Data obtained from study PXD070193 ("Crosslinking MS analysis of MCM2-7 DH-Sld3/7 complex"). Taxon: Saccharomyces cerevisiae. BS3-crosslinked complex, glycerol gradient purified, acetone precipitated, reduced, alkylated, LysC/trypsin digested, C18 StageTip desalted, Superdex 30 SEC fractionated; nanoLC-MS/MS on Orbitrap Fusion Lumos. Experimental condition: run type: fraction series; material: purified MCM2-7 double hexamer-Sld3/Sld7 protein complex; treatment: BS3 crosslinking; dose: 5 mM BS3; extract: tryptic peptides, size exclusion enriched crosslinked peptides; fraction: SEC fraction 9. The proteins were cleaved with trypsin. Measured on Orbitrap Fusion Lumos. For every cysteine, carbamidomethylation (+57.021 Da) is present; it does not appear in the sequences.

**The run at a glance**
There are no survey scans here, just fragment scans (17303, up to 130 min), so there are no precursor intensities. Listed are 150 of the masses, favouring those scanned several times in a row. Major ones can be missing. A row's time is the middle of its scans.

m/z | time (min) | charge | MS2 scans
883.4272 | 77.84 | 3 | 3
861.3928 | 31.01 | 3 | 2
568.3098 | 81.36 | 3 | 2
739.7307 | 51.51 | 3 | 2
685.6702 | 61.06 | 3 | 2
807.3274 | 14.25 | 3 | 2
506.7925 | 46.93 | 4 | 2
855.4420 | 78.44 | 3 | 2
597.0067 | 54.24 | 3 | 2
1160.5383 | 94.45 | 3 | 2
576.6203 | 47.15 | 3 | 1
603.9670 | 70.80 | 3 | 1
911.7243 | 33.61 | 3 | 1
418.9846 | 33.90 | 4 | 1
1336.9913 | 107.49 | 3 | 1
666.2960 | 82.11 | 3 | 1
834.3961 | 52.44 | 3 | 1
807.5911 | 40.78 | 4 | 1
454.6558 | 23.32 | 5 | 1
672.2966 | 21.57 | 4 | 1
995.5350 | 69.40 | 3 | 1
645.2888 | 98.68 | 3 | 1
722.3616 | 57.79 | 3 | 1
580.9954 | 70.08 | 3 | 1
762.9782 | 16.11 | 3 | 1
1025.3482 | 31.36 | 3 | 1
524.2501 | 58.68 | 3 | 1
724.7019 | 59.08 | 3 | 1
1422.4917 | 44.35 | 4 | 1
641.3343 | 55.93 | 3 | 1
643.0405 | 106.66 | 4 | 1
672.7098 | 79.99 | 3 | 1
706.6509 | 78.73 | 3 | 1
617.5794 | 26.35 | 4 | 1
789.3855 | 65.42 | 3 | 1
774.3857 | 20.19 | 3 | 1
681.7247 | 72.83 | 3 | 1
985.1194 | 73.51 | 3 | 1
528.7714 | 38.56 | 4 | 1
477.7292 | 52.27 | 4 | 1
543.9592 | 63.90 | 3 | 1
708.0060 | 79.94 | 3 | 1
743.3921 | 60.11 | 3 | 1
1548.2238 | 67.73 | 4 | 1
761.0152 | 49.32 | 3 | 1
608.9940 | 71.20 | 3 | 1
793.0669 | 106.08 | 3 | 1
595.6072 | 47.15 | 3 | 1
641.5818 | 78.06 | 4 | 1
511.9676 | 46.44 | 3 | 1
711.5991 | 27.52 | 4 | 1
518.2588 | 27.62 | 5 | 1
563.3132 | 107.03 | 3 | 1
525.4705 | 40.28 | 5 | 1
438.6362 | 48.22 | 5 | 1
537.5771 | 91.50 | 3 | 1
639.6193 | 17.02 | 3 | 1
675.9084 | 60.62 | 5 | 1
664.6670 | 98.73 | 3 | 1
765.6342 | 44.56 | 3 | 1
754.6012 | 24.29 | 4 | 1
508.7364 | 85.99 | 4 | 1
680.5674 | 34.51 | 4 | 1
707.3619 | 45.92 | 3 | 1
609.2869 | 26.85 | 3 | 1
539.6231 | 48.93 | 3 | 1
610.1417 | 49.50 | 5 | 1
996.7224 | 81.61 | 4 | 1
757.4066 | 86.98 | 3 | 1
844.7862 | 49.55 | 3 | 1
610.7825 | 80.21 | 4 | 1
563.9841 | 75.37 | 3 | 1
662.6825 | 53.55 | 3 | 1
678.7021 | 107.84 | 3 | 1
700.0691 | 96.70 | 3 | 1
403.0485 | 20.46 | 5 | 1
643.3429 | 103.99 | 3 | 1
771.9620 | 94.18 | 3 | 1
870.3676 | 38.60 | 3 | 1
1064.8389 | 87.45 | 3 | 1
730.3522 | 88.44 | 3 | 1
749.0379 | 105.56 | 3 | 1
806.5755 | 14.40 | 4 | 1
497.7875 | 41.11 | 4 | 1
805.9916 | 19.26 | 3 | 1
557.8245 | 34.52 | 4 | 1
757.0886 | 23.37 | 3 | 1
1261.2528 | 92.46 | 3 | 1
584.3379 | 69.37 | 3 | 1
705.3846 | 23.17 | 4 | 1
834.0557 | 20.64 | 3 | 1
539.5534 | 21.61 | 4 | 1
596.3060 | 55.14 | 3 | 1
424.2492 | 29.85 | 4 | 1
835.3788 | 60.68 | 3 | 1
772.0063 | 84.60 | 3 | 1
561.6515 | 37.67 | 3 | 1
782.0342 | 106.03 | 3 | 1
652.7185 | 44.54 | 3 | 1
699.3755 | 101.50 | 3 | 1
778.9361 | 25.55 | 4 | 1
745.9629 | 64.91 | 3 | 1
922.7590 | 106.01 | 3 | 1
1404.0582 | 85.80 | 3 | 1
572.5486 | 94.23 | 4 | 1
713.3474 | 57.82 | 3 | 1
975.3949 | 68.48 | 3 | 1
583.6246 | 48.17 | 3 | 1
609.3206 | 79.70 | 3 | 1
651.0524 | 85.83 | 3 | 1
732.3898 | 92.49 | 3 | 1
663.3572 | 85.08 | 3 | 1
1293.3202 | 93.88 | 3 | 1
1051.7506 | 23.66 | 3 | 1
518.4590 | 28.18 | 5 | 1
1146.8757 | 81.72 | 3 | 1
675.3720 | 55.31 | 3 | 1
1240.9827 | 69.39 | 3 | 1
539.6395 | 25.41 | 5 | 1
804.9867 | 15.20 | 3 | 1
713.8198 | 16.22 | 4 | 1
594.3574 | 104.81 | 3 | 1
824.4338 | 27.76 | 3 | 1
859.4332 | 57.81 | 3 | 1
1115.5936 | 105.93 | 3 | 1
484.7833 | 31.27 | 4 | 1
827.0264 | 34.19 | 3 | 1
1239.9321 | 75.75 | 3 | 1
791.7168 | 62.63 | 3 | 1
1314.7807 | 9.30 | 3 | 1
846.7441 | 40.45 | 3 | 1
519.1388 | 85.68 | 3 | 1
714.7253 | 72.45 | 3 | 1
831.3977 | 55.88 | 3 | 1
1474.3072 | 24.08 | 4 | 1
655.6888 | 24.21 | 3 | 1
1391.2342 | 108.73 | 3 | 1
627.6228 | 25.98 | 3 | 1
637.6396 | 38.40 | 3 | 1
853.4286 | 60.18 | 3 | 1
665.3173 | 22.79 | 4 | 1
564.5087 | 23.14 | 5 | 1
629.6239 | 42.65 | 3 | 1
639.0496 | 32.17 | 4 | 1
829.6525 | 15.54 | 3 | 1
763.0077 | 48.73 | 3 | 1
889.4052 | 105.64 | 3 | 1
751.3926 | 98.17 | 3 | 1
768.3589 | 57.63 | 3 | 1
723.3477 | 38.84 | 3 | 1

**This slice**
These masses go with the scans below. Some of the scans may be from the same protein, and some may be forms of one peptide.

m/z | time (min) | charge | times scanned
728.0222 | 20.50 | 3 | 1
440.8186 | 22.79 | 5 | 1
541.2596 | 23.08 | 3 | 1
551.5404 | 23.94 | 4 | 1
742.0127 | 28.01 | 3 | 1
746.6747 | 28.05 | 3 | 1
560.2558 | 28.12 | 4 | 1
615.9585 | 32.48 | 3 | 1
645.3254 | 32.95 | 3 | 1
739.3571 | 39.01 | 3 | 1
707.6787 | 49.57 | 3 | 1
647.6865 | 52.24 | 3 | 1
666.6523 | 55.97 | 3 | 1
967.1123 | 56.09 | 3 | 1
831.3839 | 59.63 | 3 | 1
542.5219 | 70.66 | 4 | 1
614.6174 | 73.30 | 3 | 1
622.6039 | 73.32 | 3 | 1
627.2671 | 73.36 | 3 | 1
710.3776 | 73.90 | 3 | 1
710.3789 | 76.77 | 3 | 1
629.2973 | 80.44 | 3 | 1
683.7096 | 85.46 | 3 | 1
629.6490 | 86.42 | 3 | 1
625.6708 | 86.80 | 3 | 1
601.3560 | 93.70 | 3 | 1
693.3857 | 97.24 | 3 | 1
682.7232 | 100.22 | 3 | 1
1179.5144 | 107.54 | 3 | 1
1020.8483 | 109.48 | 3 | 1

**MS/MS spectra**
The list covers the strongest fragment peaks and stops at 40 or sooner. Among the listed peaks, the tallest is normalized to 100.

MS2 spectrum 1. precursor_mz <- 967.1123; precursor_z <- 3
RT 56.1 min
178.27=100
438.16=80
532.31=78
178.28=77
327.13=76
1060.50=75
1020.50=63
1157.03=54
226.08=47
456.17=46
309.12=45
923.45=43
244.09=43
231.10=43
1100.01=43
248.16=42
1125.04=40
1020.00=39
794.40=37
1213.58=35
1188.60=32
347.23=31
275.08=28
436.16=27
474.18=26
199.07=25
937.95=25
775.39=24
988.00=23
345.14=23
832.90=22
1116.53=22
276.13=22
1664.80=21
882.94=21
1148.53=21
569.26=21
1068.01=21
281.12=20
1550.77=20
Annotated peaks:
226.08	b2-H2O
231.10	int(TE)
244.09	b2
248.16	y2
275.08	int(NC)
276.13	int(FQ)
327.13	b3-H2O
345.14	b3
347.23	y3
436.16	int(CFQ)
456.17	b4-H2O
474.18	b4
532.31	y5
569.26	b5-H2O
775.39	y13++
794.40	y7
832.90	y14++
923.45	y8
937.95	y16-NH3++
988.00	y17-CH4SO++
1020.00	y17++
1020.50	y17++ 13C
1060.50	y9
1068.01	y18-CH4SO++
1100.01	y18++
1125.04	y19-CH4SO++
1148.53	y19-NH3++
1157.03	y19++
1188.60	y10
1213.58	y20++
1664.80	y14
Possible peptides:
* ENTELNCFQVDLTM(+15.99)KHEFDGQVTK (confidence 0.99)

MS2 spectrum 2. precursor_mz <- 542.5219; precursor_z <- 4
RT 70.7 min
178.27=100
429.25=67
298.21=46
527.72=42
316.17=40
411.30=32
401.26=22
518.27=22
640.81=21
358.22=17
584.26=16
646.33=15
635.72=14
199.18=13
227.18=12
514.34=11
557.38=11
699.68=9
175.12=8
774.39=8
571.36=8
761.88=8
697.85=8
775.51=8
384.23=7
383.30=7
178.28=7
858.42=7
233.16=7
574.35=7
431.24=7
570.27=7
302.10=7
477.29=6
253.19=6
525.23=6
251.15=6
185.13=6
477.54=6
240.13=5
Annotated peaks:
175.12	y1
240.13	b3-H3PO4
431.24	y3
518.27	y4
527.72	b10++
584.26	b11++
640.81	b12++
646.33	y5
774.39	y6
Possible peptides:
* AS(+79.97)VSKEGSIDIIIQQSQQR (confidence 0.40)
* ASVSKEGS(+79.97)IDIIIQQSQQR (confidence 0.30)
* ASVS(+79.97)KEGSIDIIIQQSQQR (confidence 0.20)
The site of the modification is ambiguous.

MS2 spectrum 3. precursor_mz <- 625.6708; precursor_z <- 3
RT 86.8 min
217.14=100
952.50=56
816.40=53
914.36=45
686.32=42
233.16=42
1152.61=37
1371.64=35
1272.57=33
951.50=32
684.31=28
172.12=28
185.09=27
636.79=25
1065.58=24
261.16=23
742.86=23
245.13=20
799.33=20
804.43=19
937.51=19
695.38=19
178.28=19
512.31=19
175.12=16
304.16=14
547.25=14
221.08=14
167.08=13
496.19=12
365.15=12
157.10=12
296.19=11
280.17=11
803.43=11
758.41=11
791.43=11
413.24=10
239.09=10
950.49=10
Annotated peaks: none
Possible peptides: no reliable match

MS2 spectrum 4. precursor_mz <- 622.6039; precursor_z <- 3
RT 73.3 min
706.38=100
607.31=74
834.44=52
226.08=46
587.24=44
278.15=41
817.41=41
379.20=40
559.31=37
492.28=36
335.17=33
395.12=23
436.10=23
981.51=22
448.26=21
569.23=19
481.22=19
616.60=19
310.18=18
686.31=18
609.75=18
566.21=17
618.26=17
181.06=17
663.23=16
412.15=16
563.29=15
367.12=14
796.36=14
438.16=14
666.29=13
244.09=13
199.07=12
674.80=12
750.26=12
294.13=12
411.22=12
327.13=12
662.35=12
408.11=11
Annotated peaks:
226.08	b2-H2O
244.09	b2
278.15	y2
327.13	b3-H2O
379.20	y3
492.28	y4
607.31	y5
616.60	precursor-H2O+++
706.38	y6
817.41	y7-NH3
834.44	y7
981.51	y8
Possible peptides:
* ENTELNCFQVDLTMK plus an aluminium ion in place of three protons (+23.958 Da), site not determined (confidence 0.90)

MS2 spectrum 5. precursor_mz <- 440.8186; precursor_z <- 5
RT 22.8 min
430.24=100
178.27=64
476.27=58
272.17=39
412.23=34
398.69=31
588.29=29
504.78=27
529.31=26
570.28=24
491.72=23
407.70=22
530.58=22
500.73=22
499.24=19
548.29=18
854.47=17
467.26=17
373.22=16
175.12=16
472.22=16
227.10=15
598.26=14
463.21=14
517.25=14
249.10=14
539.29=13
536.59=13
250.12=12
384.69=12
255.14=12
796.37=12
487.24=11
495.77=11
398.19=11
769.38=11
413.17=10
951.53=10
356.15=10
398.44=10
Annotated peaks:
175.12	y1
227.10	int(PE)
249.10	b2-H2O
250.12	b4-H2O++
255.14	y2-NH3
272.17	y2
356.15	int(PEE)
373.22	y3
398.69	b7-H2O++
407.70	b7++
412.23	y4-H2O
413.17	int(PEEG)
430.24	y4
463.21	b8-H2O++
472.22	b8++
476.27	y9-H2O++
491.72	b9-H2O++
499.24	b4-H2O
500.73	b9++
504.78	y10-H2O++
517.25	b4
529.31	y5
548.29	y11-H2O++
570.28	b5-H2O
588.29	b5
796.37	b7-H2O
854.47	y8-H2O
951.53	y9-H2O
Possible peptides:
* EHLHAPEEGSSGPLTEVGTPR (confidence 0.99)

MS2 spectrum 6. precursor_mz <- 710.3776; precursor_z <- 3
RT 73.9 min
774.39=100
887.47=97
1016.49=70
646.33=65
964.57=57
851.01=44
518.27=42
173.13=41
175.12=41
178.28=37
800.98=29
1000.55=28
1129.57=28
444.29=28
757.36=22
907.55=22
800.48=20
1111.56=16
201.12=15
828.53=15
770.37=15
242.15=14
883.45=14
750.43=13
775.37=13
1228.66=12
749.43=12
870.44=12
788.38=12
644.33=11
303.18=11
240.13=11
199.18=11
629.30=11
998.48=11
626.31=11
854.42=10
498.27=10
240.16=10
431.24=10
Annotated peaks:
173.13	int(SI-CO)
175.12	y1
201.12	int(SI)
240.13	b3-H2O
242.15	int(IQ)
303.18	y2
431.24	y3
518.27	y4
626.31	b6-H2O
629.30	y5-NH3
644.33	b6
646.33	y5
757.36	y6-NH3
770.37	b8-H2O
774.39	y6
788.38	b8
870.44	y7-NH3
883.45	b9-H2O
887.47	y7
998.48	b10-H2O
1000.55	y8
1016.49	b10
1111.56	b11-H2O
1129.57	b11
1228.66	y10
Possible peptides:
* ASVSK(+42.01)EGSIDIIIQQSQQR (confidence 0.85)
* something else (confidence 0.15)

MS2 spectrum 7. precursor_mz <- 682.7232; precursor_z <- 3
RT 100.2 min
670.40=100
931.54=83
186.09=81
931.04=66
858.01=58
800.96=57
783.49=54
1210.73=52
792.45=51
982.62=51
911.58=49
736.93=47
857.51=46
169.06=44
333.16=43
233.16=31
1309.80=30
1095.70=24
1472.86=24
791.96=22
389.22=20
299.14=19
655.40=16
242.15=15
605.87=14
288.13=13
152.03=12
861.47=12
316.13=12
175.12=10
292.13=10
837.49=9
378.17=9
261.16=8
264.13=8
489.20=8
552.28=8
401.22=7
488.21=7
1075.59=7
Annotated peaks:
169.06	b2-NH3
175.12	y1
186.09	b2
233.16	int(FI-CO)
242.15	int(IQ)
261.16	int(FI)
264.13	int(QY-CO)
292.13	int(QY)
316.13	b3-NH3
333.16	b3
378.17	int(YVD)
389.22	int(QFI)
552.28	int(FIQY)
605.87	y10++
655.40	y11++
670.40	y5
736.93	y12++
783.49	y6
791.96	y13-H2O++
792.45	y13-NH3++
800.96	y13++
857.51	y14++
858.01	y14++ 13C
911.58	y7
931.04	y15++
931.54	y15++ 13C
982.62	y8
1095.70	y9
1210.73	y10
1309.80	y11
1472.86	y12
Possible peptides:
* GQFIQYVDLAKLPLWVR (confidence 0.99)

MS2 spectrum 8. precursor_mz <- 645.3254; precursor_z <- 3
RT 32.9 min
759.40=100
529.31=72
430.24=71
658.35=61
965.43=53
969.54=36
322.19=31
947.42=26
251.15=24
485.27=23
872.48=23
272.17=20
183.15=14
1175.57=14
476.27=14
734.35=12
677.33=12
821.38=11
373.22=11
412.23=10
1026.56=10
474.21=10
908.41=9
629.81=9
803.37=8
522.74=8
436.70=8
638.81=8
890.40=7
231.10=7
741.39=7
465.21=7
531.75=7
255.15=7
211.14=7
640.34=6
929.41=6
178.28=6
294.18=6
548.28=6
Against scan 5, the neutral mass is about 266.10 Da lighter. Shared peaks include that scan's y2, y3, y4 and y5. Moved by the same mass: scan 5's b4 to 251.15 (b2 here), b5 to 322.19 (b3 here).
Annotated peaks:
183.15	int(PL-CO)
211.14	int(PL)
231.10	int(TE)
251.15	b2
255.15	y2-NH3
272.17	y2
322.19	b3
373.22	y3
412.23	y4-H2O
430.24	y4
474.21	b10-H2O++
476.27	y9-H2O++
485.27	y9++
522.74	b11-H2O++
529.31	y5
531.75	b11++
548.28	b5
629.81	b13-H2O++
638.81	b13++
640.34	y6-H2O
658.35	y6
677.33	b6
734.35	b7
741.39	y7-H2O
759.40	y7
803.37	b8-H2O
821.38	b8
872.48	y8
890.40	b9-H2O
908.41	b9
947.42	b10-H2O
965.43	b10
969.54	y9
1026.56	y10
1175.57	b12
Possible peptides:
* LHAPEEGSSGPLTEVGTPR (confidence 0.99)

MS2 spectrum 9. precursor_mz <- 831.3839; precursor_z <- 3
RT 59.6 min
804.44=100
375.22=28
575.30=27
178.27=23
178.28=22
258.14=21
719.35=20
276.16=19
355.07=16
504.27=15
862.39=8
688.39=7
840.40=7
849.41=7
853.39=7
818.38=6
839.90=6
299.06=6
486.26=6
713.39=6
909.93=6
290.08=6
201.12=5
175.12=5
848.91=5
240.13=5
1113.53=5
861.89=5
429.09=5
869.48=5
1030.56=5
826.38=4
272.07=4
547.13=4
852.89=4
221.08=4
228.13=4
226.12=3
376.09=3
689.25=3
Annotated peaks: none
Possible peptides: no reliable match

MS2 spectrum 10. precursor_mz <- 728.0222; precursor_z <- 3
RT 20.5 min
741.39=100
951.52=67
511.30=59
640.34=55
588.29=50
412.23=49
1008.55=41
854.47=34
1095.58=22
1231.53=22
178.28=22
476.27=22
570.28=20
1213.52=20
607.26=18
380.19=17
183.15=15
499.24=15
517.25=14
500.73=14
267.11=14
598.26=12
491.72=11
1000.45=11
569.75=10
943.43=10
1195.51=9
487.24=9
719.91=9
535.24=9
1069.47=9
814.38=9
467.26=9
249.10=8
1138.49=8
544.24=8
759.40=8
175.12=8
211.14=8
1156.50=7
Compared with scan 5, the neutral mass is about 18.01 Da lighter. The peaks in common include that scan's b4, b5, b9++ and y1. Moved by the same mass: scan 5's y4 to 412.23, y5 to 511.30.
Annotated peaks:
175.12	y1
183.15	int(PL-CO)
211.14	int(PL)
249.10	b2-H2O
267.11	b2
380.19	b3
412.23	y4
467.26	y9-H2O++
476.27	y9++
491.72	b9-H2O++
499.24	b4-H2O
500.73	b9++
511.30	y5
517.25	b4
535.24	b10-H2O++
544.24	b10++
570.28	b5-H2O
588.29	b5
607.26	b12-H2O++
640.34	y6
741.39	y7
814.38	b7
854.47	y8
943.43	b8
951.52	y9
1000.45	b9
1008.55	y10
1069.47	b10-H2O
1095.58	y11
1156.50	b11-H2O
1213.52	b12-H2O
1231.53	b12
Possible peptides:
* EHLHAPEEGSSGPLTEVGT(-18.01)PR (confidence 0.85)
* something else (confidence 0.15)

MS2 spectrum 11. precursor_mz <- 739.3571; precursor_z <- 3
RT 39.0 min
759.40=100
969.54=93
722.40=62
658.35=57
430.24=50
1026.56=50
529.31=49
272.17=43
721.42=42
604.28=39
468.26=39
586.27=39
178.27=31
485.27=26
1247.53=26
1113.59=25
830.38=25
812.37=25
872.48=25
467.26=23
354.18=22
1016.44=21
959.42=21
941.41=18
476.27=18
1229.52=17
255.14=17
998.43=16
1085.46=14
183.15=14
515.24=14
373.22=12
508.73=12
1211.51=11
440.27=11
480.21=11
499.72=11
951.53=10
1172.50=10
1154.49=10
Annotated peaks:
255.14	y2-NH3
272.17	y2
373.22	y3
430.24	y4
476.27	y9-H2O++
480.21	b8++
485.27	y9++
499.72	b9-H2O++
508.73	b9++
515.24	b4-H2O
529.31	y5
586.27	b5-H2O
604.28	b5
658.35	y6
759.40	y7
812.37	b7-H2O
830.38	b7
872.48	y8
941.41	b8-H2O
951.53	y9-H2O
959.42	b8
969.54	y9
998.43	b9-H2O
1016.44	b9
1026.56	y10
1085.46	b10-H2O
1113.59	y11
1172.50	b11-H2O
1229.52	b12-H2O
1247.53	b12
Possible peptides:
* EHLH(+15.99)APEEGSSGPLTEVGTPR (confidence 0.35)
* EH(+15.99)LHAPEEGSSGPLTEVGTPR (confidence 0.35)
* something else (confidence 0.30)
The site of the modification is ambiguous.

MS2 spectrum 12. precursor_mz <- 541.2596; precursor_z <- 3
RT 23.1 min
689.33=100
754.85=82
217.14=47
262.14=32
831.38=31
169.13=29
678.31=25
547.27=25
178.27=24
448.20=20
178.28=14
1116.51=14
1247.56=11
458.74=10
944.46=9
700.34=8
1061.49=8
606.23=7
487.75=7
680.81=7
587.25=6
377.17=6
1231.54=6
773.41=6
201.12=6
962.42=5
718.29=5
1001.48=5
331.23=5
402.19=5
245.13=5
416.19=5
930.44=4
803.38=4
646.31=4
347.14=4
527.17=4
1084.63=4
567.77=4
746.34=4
Annotated peaks:
217.14	a2
245.13	b2
262.14	y2
377.17	y3
416.19	b7++
448.20	y4
547.27	y5
678.31	y6
689.33	y12++
746.34	y13-NH3++
754.85	y13++
803.38	a7
831.38	b7
944.46	b8
1001.48	y9-H2O
Possible peptides:
* IMSDRNNLMVADDK (confidence 0.99)

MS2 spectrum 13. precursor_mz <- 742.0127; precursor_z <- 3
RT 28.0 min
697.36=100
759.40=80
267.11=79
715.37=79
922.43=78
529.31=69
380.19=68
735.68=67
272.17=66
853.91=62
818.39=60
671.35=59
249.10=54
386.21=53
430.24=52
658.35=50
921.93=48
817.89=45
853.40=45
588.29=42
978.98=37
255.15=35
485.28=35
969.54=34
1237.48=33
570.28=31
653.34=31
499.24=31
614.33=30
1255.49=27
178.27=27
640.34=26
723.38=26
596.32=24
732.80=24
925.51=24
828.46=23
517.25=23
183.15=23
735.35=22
Relative to scan 5, the neutral mass is about 23.96 Da heavier. Recurring here: that scan's b4, b5, y2, y4 and y5.
Annotated peaks:
249.10	b2-H2O
255.15	y2-NH3
267.11	b2
272.17	y2
380.19	b3
430.24	y4
499.24	b4-H2O
517.25	b4
529.31	y5
570.28	b5-H2O
588.29	b5
640.34	y6-H2O
658.35	y6
759.40	y7
969.54	y9
1237.48	b12-H2O
1255.49	b12
Possible peptides:
* EHLHAPEEGSSGPLTEVGTPR with an aluminium ion in place of three protons (+23.958 Da) (unlocalised) (confidence 0.90)

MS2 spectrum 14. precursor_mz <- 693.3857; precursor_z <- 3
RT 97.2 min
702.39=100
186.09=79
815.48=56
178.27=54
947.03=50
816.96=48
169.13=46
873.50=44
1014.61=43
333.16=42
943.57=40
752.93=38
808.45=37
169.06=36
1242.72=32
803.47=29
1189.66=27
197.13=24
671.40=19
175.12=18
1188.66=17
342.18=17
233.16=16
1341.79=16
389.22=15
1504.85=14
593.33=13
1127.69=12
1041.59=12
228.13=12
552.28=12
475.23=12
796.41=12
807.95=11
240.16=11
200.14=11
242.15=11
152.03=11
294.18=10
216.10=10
Against scan 7, this peptide measures about 31.99 Da heavier. The peaks in common include scan 7's b2, b3 and y1. Moved by the same mass: scan 7's y5 to 702.39, y6 to 815.48, y7 to 943.57, y8 to 1014.61, y9 to 1127.69.
Annotated peaks:
169.06	b2-NH3
175.12	y1
186.09	b2
200.14	int(AK)
242.15	int(IQ)
333.16	b3
389.22	int(QFI)
475.23	y3-NH3
552.28	int(FIQY)
671.40	y11++
702.39	y5
752.93	y12++
807.95	y13-H2O++
808.45	y13-NH3++
815.48	y6
816.96	y13++
873.50	y14++
943.57	y7
947.03	y15++
1014.61	y8
1127.69	y9
1242.72	y10
1341.79	y11
1504.85	y12
Possible peptides:
* GQFIQYVDLAKLPLW(+31.99)VR (confidence 0.85)
* something else (confidence 0.15)

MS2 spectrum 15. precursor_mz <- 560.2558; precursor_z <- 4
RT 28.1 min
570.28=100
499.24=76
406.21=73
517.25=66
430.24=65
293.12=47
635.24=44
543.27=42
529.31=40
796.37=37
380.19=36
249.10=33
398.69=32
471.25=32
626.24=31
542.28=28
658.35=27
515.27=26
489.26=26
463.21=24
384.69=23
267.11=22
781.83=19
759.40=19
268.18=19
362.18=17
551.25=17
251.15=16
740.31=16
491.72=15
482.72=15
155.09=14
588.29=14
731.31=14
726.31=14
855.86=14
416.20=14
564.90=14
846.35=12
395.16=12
Annotated peaks:
249.10	b2-H2O
251.15	int(HL)
267.11	b2
362.18	b3-H2O
380.19	b3
398.69	b7-H2O++
430.24	y4
489.26	a4
499.24	b4-H2O
517.25	b4
529.31	y5
570.28	b5-H2O
588.29	b5
626.24	b12-H2O++
635.24	b12++
658.35	y6
731.31	b14-H2O++
740.31	b14++
759.40	y7
781.83	b15-H2O++
796.37	b7-H2O
846.35	b16-H2O++
Possible peptides:
* EHLHAPEEGSSGPLTEVGTPR with a calcium ion in place of two protons (+37.947 Da) (unlocalised) (confidence 0.40)
* something else (confidence 0.60)

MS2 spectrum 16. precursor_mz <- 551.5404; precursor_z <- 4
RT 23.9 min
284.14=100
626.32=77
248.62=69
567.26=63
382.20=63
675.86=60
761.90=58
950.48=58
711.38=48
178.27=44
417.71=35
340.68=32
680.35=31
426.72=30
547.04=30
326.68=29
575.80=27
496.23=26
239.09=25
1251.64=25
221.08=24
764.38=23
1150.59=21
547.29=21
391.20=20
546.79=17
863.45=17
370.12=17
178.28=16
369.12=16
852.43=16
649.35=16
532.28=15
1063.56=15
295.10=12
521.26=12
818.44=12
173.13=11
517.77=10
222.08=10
Annotated peaks:
496.23	b5
546.79	precursor-H2O++++
547.04	precursor-NH3++++
547.29	precursor-NH3++++ 13C
711.38	y14++
Possible peptides:
* YGGAFTIALAYAGTGNNSAVKR as its M+1 isotope (confidence 0.45)
* something else (confidence 0.55)

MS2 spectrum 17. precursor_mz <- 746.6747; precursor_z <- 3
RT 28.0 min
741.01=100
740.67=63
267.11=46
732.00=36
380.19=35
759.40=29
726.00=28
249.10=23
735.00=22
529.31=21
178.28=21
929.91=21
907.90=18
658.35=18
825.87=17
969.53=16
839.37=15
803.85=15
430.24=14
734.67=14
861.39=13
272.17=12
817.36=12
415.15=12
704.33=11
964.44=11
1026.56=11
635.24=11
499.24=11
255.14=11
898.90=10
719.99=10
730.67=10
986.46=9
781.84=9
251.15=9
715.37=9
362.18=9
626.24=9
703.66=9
Compared with scan 5, this peptide measures about 37.95 Da heavier. The peaks in common include scan 5's y2, y4 and y5.
Annotated peaks:
249.10	b2-H2O
251.15	int(HL)
255.14	y2-NH3
267.11	b2
272.17	y2
362.18	b3-H2O
380.19	b3
430.24	y4
499.24	b4-H2O
529.31	y5
626.24	b12-H2O++
635.24	b12++
658.35	y6
703.66	y20+++
740.67	precursor-H2O+++
741.01	precursor-NH3+++
759.40	y7
817.36	y16-NH3++
825.87	y16++
861.39	y17++
929.91	y18++
969.53	y9
986.46	y19++
1026.56	y10
Possible peptides:
* EHLHAPEEGSSGPLTEVGTPR, carrying a calcium ion in place of two protons (+37.947 Da) at an undetermined site (confidence 0.90)

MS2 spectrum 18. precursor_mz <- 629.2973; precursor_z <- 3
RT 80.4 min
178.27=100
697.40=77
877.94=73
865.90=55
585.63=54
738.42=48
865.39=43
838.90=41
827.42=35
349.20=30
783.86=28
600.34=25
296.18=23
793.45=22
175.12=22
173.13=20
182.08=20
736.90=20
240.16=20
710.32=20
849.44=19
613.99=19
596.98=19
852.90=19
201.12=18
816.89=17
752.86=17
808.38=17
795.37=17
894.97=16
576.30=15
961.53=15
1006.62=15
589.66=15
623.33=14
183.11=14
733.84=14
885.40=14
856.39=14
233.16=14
Annotated peaks: none
Possible peptides: no confident match

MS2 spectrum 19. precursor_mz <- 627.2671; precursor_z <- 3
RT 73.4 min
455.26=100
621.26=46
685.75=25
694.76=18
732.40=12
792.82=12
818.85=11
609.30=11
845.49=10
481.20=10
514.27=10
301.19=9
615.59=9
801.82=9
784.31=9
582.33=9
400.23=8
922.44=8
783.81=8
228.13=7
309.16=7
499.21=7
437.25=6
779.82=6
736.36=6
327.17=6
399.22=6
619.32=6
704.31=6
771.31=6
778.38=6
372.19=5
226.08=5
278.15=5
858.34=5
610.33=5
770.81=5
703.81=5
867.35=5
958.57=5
Annotated peaks:
226.08	b2-H2O
278.15	y2
621.26	precursor-H2O+++
703.81	y11++
704.31	y11++ 13C
818.85	y13++
867.35	y14-NH3++
Possible peptides:
* ENTELNCFQVDLTMK with a calcium ion in place of two protons (+37.947 Da) (unlocalised) (confidence 0.40)
* something else (confidence 0.60)

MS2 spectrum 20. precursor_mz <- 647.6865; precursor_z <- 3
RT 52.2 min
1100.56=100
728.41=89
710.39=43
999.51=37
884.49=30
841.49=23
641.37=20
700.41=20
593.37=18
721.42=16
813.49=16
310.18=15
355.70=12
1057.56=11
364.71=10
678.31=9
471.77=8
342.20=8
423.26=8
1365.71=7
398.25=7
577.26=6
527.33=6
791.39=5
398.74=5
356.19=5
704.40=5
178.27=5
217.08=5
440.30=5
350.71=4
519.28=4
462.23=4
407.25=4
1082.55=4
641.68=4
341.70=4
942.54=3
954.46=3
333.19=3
Annotated peaks:
217.08	int(TD)
310.18	y2
355.70	b7-H2O++
356.19	b7-NH3++
364.71	b7++
423.26	y3
440.30	b4
462.23	int(YQK(+42.01))
471.77	b9++
527.33	b5
577.26	int(DYQK(+42.01))
593.37	y4
641.37	b6
641.68	precursor-H2O+++
700.41	a7
704.40	y5-NH3
710.39	b7-H2O
721.42	y5
728.41	b7
813.49	a8
841.49	b8
884.49	y6
942.54	b9
999.51	y7
1057.56	b10
1082.55	y8-H2O
1100.56	y8
Possible peptides:
* LRGISNSITDYQK(+42.01)LYK (confidence 0.90)

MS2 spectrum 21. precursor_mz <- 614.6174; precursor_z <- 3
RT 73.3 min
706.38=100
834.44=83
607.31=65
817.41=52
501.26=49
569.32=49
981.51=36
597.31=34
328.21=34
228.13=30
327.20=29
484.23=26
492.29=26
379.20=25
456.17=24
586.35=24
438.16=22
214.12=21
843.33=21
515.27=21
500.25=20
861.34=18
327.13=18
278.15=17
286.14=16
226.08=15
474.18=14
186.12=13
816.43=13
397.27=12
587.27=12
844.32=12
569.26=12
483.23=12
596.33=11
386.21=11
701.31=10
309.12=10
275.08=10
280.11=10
Compared with scan 4, this peptide measures about 23.96 Da lighter. The peaks in common include scan 4's y2, y3, y4, y5, y6, y7 and y8.
Annotated peaks:
226.08	b2-H2O
228.13	int(LN)
275.08	int(NC)
278.15	y2
327.13	b3-H2O
379.20	y3
456.17	b4-H2O
474.18	b4
492.29	y4
569.26	b5-H2O
587.27	b5
607.31	y5
701.31	b6
706.38	y6
816.43	y7-H2O
817.41	y7-NH3
834.44	y7
843.33	b7-H2O
844.32	b7-NH3
861.34	b7
981.51	y8
Possible peptides:
* ENTELNCFQVDLTMK (confidence 0.99)

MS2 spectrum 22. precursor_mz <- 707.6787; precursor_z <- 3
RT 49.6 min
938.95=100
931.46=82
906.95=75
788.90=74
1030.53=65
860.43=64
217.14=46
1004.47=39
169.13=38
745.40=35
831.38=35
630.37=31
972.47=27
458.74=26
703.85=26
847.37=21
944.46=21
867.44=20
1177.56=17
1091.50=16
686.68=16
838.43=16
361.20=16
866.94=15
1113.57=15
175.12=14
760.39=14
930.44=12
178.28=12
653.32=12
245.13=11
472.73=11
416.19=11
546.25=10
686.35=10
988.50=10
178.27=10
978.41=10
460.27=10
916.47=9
Compared with scan 12, the neutral mass is about 499.26 Da heavier. Recurring here: that scan's b2, b7, b7++ and b8. Moved by the same mass, divided by the ion's charge: scan 12's y6 to 1177.56 (y9 here), y12++ to 938.95 (y15++ here), y13++ to 1004.47 (y16++ here).
Annotated peaks:
175.12	y1
217.14	a2
245.13	b2
361.20	y2
416.19	b7++
460.27	y3
472.73	b8++
546.25	b9++
630.37	y4
686.35	precursor-CH4SO+++
686.68	precursor-CH4SO+++ 13C
745.40	y5
831.38	b7
860.43	y6
906.95	y15-CH4SO++
916.47	a8
930.44	y15-NH3++
931.46	y7
938.95	y15++
944.46	b8
972.47	y16-CH4SO++
1004.47	y16++
1030.53	y8
1091.50	b9
1113.57	y9-CH4SO
1177.56	y9
Possible peptides:
* IMSDRNNLM(+15.99)VADDK(+42.01)VWR (confidence 0.90)

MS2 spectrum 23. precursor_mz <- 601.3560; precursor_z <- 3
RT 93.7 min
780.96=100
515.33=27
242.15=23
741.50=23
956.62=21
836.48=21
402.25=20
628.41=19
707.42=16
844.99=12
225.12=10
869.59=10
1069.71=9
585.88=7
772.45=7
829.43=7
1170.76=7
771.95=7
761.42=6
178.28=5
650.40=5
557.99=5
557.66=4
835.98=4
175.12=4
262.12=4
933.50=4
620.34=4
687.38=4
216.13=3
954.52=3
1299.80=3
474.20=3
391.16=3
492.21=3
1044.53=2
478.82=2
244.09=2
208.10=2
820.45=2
Annotated peaks:
175.12	y1
216.13	int(SK)
225.12	b2-NH3
242.15	b2
244.09	int(NE)
262.12	int(FN)
391.16	int(FNE)
402.25	y4
478.82	y9++
492.21	int(FNET)
515.33	y5
585.88	y11++
628.41	y6
650.40	y12++
707.42	y13++
741.50	y7
771.95	y14-H2O++
772.45	y14-NH3++
780.96	y14++
835.98	y15-H2O++
836.48	y15-NH3++
844.99	y15++
869.59	y8
956.62	y9
1044.53	b9-NH3
1069.71	y10
1170.76	y11
1299.80	y12
Possible peptides:
* LQFNETLSKLILGGLR (confidence 0.99)

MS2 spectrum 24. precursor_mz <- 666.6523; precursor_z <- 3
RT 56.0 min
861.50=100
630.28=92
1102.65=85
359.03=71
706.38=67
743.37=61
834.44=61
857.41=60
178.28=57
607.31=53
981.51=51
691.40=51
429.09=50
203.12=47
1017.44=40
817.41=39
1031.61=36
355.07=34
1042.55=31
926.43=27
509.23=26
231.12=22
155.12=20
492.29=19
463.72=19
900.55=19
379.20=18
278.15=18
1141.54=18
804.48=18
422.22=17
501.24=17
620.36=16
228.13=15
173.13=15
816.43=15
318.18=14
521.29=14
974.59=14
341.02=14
Compared with scan 21, this peptide measures about 156.10 Da heavier. Recurring here: that scan's y2, y3, y4, y5, y6, y7 and y8. Shifted by that mass: scan 21's b4 to 630.28 (b5 here), b5 to 743.37 (b6 here), b6 to 857.41 (b7 here), b7 to 1017.44 (b8 here).
Annotated peaks:
228.13	int(LN)
278.15	y2
379.20	y3
492.29	y4
501.24	b4
509.23	b8++
607.31	y5
630.28	b5
706.38	y6
743.37	b6
816.43	y7-H2O
817.41	y7-NH3
834.44	y7
857.41	b7
981.51	y8
1017.44	b8
1141.54	y9
Possible peptides:
* RENTELNCFQVDLTMK (confidence 0.99)

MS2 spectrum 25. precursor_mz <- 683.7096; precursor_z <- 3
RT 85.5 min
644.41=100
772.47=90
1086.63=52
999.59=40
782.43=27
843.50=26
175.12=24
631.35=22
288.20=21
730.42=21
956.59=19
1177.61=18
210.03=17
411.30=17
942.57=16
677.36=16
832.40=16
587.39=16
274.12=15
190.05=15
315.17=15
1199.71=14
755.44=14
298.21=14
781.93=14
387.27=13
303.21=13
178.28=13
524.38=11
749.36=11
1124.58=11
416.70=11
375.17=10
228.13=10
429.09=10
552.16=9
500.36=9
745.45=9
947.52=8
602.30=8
Annotated peaks:
175.12	y1
228.13	int(LN)
274.12	b2
288.20	y2
315.17	int(SGK(+42.01))
375.17	b3
387.27	y3
500.36	y4
587.39	y5
602.30	b5
644.41	y6
749.36	b6
755.44	y7-NH3
772.47	y7
832.40	b7-H2O
942.57	y8
999.59	y9
1086.63	y10
1199.71	y11
Possible peptides:
* LCTLNFTLSGK(+42.01)QGSLVIR (confidence 0.90)

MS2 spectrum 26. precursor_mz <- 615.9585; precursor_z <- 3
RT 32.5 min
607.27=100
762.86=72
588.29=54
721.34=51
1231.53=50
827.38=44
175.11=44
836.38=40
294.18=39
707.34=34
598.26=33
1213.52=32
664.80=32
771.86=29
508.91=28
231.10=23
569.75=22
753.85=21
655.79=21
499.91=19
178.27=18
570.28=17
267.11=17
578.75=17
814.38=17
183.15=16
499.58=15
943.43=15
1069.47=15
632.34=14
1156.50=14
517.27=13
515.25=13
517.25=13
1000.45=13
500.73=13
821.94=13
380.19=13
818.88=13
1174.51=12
Relative to scan 5, the neutral mass is about 354.20 Da lighter. Shared peaks include that scan's b4, b5 and b9++. Shifted by that mass: that scan's y5 to 175.11 (y2 here).
Annotated peaks:
175.11	y2
231.10	int(TE)
267.11	b2
380.19	b3
500.73	b9++
517.25	b4
570.28	b5-H2O
578.75	b11-H2O++
588.29	b5
607.27	b12-H2O++
655.79	b13-H2O++
664.80	b13++
721.34	b14++
762.86	b15-H2O++
771.86	b15++
814.38	b7
827.38	b16-H2O++
836.38	b16++
943.43	b8
1000.45	b9
1069.47	b10-H2O
1156.50	b11-H2O
1174.51	b11
1213.52	b12-H2O
1231.53	b12
Possible peptides:
* EHLHAPEEGSSGPLTEVG (confidence 0.99)

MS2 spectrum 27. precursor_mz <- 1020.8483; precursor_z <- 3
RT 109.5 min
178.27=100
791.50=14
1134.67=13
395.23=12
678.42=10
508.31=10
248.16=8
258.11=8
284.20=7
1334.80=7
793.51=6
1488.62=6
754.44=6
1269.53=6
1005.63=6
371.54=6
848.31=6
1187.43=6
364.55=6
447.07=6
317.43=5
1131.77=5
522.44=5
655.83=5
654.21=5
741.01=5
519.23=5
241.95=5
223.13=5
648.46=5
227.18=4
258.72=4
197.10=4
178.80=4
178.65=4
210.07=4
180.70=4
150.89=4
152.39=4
Annotated peaks:
248.16	y2
395.23	y3
508.31	y4
678.42	y5
791.50	y6
1005.63	y8
1134.67	y9
1269.53	b12
1334.80	y11
Possible peptides:
* ISM(+15.99)GSGEEVSFESLQETVETLLK(+42.01)LFTK (confidence 0.40)
* something else (confidence 0.60)

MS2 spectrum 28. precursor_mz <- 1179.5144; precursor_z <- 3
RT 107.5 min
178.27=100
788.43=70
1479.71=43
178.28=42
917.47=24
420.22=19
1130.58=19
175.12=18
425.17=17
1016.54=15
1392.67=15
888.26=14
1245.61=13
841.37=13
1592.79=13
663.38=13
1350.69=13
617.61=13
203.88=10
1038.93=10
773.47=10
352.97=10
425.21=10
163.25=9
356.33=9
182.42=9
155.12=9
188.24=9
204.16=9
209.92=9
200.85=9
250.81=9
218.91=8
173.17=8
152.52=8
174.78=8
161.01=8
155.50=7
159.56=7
Annotated peaks:
175.12	y1
420.22	y4
788.43	y8
917.47	y9
1016.54	y10
1130.58	y11
1245.61	y12
1392.67	y13
1479.71	y14
1592.79	y15
Possible peptides:
* LPNVS(+79.97)S(+79.97)AGQDDEQQQSVISFDNVEPGTISTGR as its M+1 isotope (confidence 0.35)
* LPNVS(+79.97)SAGQDDEQQQS(+79.97)VISFDNVEPGTISTGR as its M+1 isotope (confidence 0.30)
* LPNVSS(+79.97)AGQDDEQQQS(+79.97)VISFDNVEPGTISTGR as its M+1 isotope (confidence 0.25)
The site of the modification is ambiguous.

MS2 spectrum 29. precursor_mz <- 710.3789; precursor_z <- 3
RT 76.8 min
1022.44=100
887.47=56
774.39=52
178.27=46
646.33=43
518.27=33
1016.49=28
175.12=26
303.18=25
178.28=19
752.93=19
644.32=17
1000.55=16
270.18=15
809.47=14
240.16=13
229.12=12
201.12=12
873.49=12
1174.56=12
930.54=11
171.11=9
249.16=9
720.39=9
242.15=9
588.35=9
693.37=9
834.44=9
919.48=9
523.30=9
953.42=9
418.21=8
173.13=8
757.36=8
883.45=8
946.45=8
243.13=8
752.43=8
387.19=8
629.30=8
Same precursor as scan 6, but 3 min later. Recurring here: scan 6's b10, y1, y2, y4, y5, y6, y7 and y8.
Annotated peaks:
173.13	int(SI-CO)
175.12	y1
201.12	int(SI)
229.12	int(ID)
242.15	int(IQ)
303.18	y2
387.19	int(SK(+42.01)E)
518.27	y4
629.30	y5-NH3
644.32	b6
646.33	y5
757.36	y6-NH3
774.39	y6
883.45	b9-H2O
887.47	y7
1000.55	y8
1016.49	b10
Possible peptides:
* ASVSK(+42.01)EGSIDIIIQQSQQR (confidence 0.60)
* (+42.01)-ASVSKEGSIDIIIQQSQQR (confidence 0.25)
* something else (confidence 0.15)
The site of the modification is ambiguous.

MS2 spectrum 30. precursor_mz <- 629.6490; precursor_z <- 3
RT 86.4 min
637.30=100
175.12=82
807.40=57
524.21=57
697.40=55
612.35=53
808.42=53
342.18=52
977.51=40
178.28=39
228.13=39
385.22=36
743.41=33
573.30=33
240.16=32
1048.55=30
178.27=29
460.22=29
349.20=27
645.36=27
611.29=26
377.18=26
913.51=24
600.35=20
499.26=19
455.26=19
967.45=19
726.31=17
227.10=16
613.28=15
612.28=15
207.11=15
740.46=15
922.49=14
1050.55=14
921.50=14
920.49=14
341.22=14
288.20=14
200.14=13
Annotated peaks:
175.12	y1
207.11	a2
341.22	int(GLK(+42.01))
377.18	y3
460.22	y4-CH4SO
524.21	y4
573.30	y5-CH4SO
637.30	y5
726.31	b6
743.41	y6-CH4SO
807.40	y6
913.51	y8-CH4SO
920.49	y7
967.45	b9
977.51	y8
1048.55	y9
Possible peptides:
* FSAQEYLAGLK(+42.01)IM(+15.99)SDR (confidence 0.90)

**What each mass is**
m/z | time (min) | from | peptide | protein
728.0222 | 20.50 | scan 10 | EHLHAPEEGSSGPLTEVGT(-18.01)PR | MCM3
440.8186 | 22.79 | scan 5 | EHLHAPEEGSSGPLTEVGTPR | MCM3
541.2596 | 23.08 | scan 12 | IMSDRNNLMVADDK | MCM3
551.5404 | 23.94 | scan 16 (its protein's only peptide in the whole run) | YGGAFTIALAYAGTGNNSAVKR as its M+1 isotope (only a guess) | RPN2, if the peptide is right (rests on one peptide)
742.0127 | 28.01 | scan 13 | EHLHAPEEGSSGPLTEVGTPR + an aluminium ion in place of three protons (+23.958 Da) (site open) | MCM3
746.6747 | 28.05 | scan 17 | EHLHAPEEGSSGPLTEVGTPR and a calcium ion in place of two protons (+37.947 Da), position not fixed by the fragments | MCM3
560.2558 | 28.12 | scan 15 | EHLHAPEEGSSGPLTEVGTPR + a calcium ion in place of two protons (+37.947 Da) (site open) (only a guess) | MCM3, if the peptide is right
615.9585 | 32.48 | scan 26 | EHLHAPEEGSSGPLTEVG | MCM3
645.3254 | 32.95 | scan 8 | LHAPEEGSSGPLTEVGTPR | MCM3
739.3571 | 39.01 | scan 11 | EHLH(+15.99)APEEGSSGPLTEVGTPR (only a guess) | MCM3, if the peptide is right
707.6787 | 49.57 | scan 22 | IMSDRNNLM(+15.99)VADDK(+42.01)VWR | MCM3
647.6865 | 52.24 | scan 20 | LRGISNSITDYQK(+42.01)LYK | SLD7
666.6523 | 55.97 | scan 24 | RENTELNCFQVDLTMK | SLD7
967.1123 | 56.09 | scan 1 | ENTELNCFQVDLTM(+15.99)KHEFDGQVTK | SLD7
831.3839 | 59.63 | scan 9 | unknown | -
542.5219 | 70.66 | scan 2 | AS(+79.97)VSKEGSIDIIIQQSQQR (site uncertain) | SLD7
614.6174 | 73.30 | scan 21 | ENTELNCFQVDLTMK | SLD7
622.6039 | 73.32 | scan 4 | ENTELNCFQVDLTMK with an aluminium ion in place of three protons (+23.958 Da) (unlocalised) | SLD7
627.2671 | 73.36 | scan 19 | ENTELNCFQVDLTMK, carrying a calcium ion in place of two protons (+37.947 Da) at an undetermined site (only a guess) | SLD7, if the peptide is right
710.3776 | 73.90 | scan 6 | ASVSK(+42.01)EGSIDIIIQQSQQR | SLD7
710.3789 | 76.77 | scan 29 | ASVSK(+42.01)EGSIDIIIQQSQQR (site uncertain) | SLD7
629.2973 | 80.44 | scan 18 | unknown | -
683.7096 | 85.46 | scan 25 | LCTLNFTLSGK(+42.01)QGSLVIR | SLD7
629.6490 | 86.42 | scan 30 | FSAQEYLAGLK(+42.01)IM(+15.99)SDR | MCM3
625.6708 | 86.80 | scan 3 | unknown | -
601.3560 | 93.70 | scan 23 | LQFNETLSKLILGGLR | SLD7
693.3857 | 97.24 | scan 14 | GQFIQYVDLAKLPLW(+31.99)VR | SLD7
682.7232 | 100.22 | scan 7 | GQFIQYVDLAKLPLWVR | SLD7
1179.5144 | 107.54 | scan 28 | LPNVS(+79.97)S(+79.97)AGQDDEQQQSVISFDNVEPGTISTGR as its M+1 isotope (site uncertain) | MCM3
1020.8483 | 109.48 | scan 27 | ISM(+15.99)GSGEEVSFESLQETVETLLK(+42.01)LFTK (only a guess) | SLD7, if the peptide is right

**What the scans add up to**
- Scans 1, 2, 4, 6, 7, 14, 20, 21, 23, 24, 25 and 29: 8 peptides of Mitochondrial morphogenesis protein SLD7 (SLD7, Q08457). These scans cover residues 5-22, 42-58, 111-135, 145-163 and 182-213 of its 257 residues. Scans 19 and 27 may belong here too.
- Scans 5, 8, 10, 12, 13, 17, 22, 26, 28 and 30: 7 peptides of DNA replication licensing factor MCM3 (MCM3, P24279). These scans cover residues 850-902 and 943-970 of its 971 residues. Scans 11 and 15 may belong here too.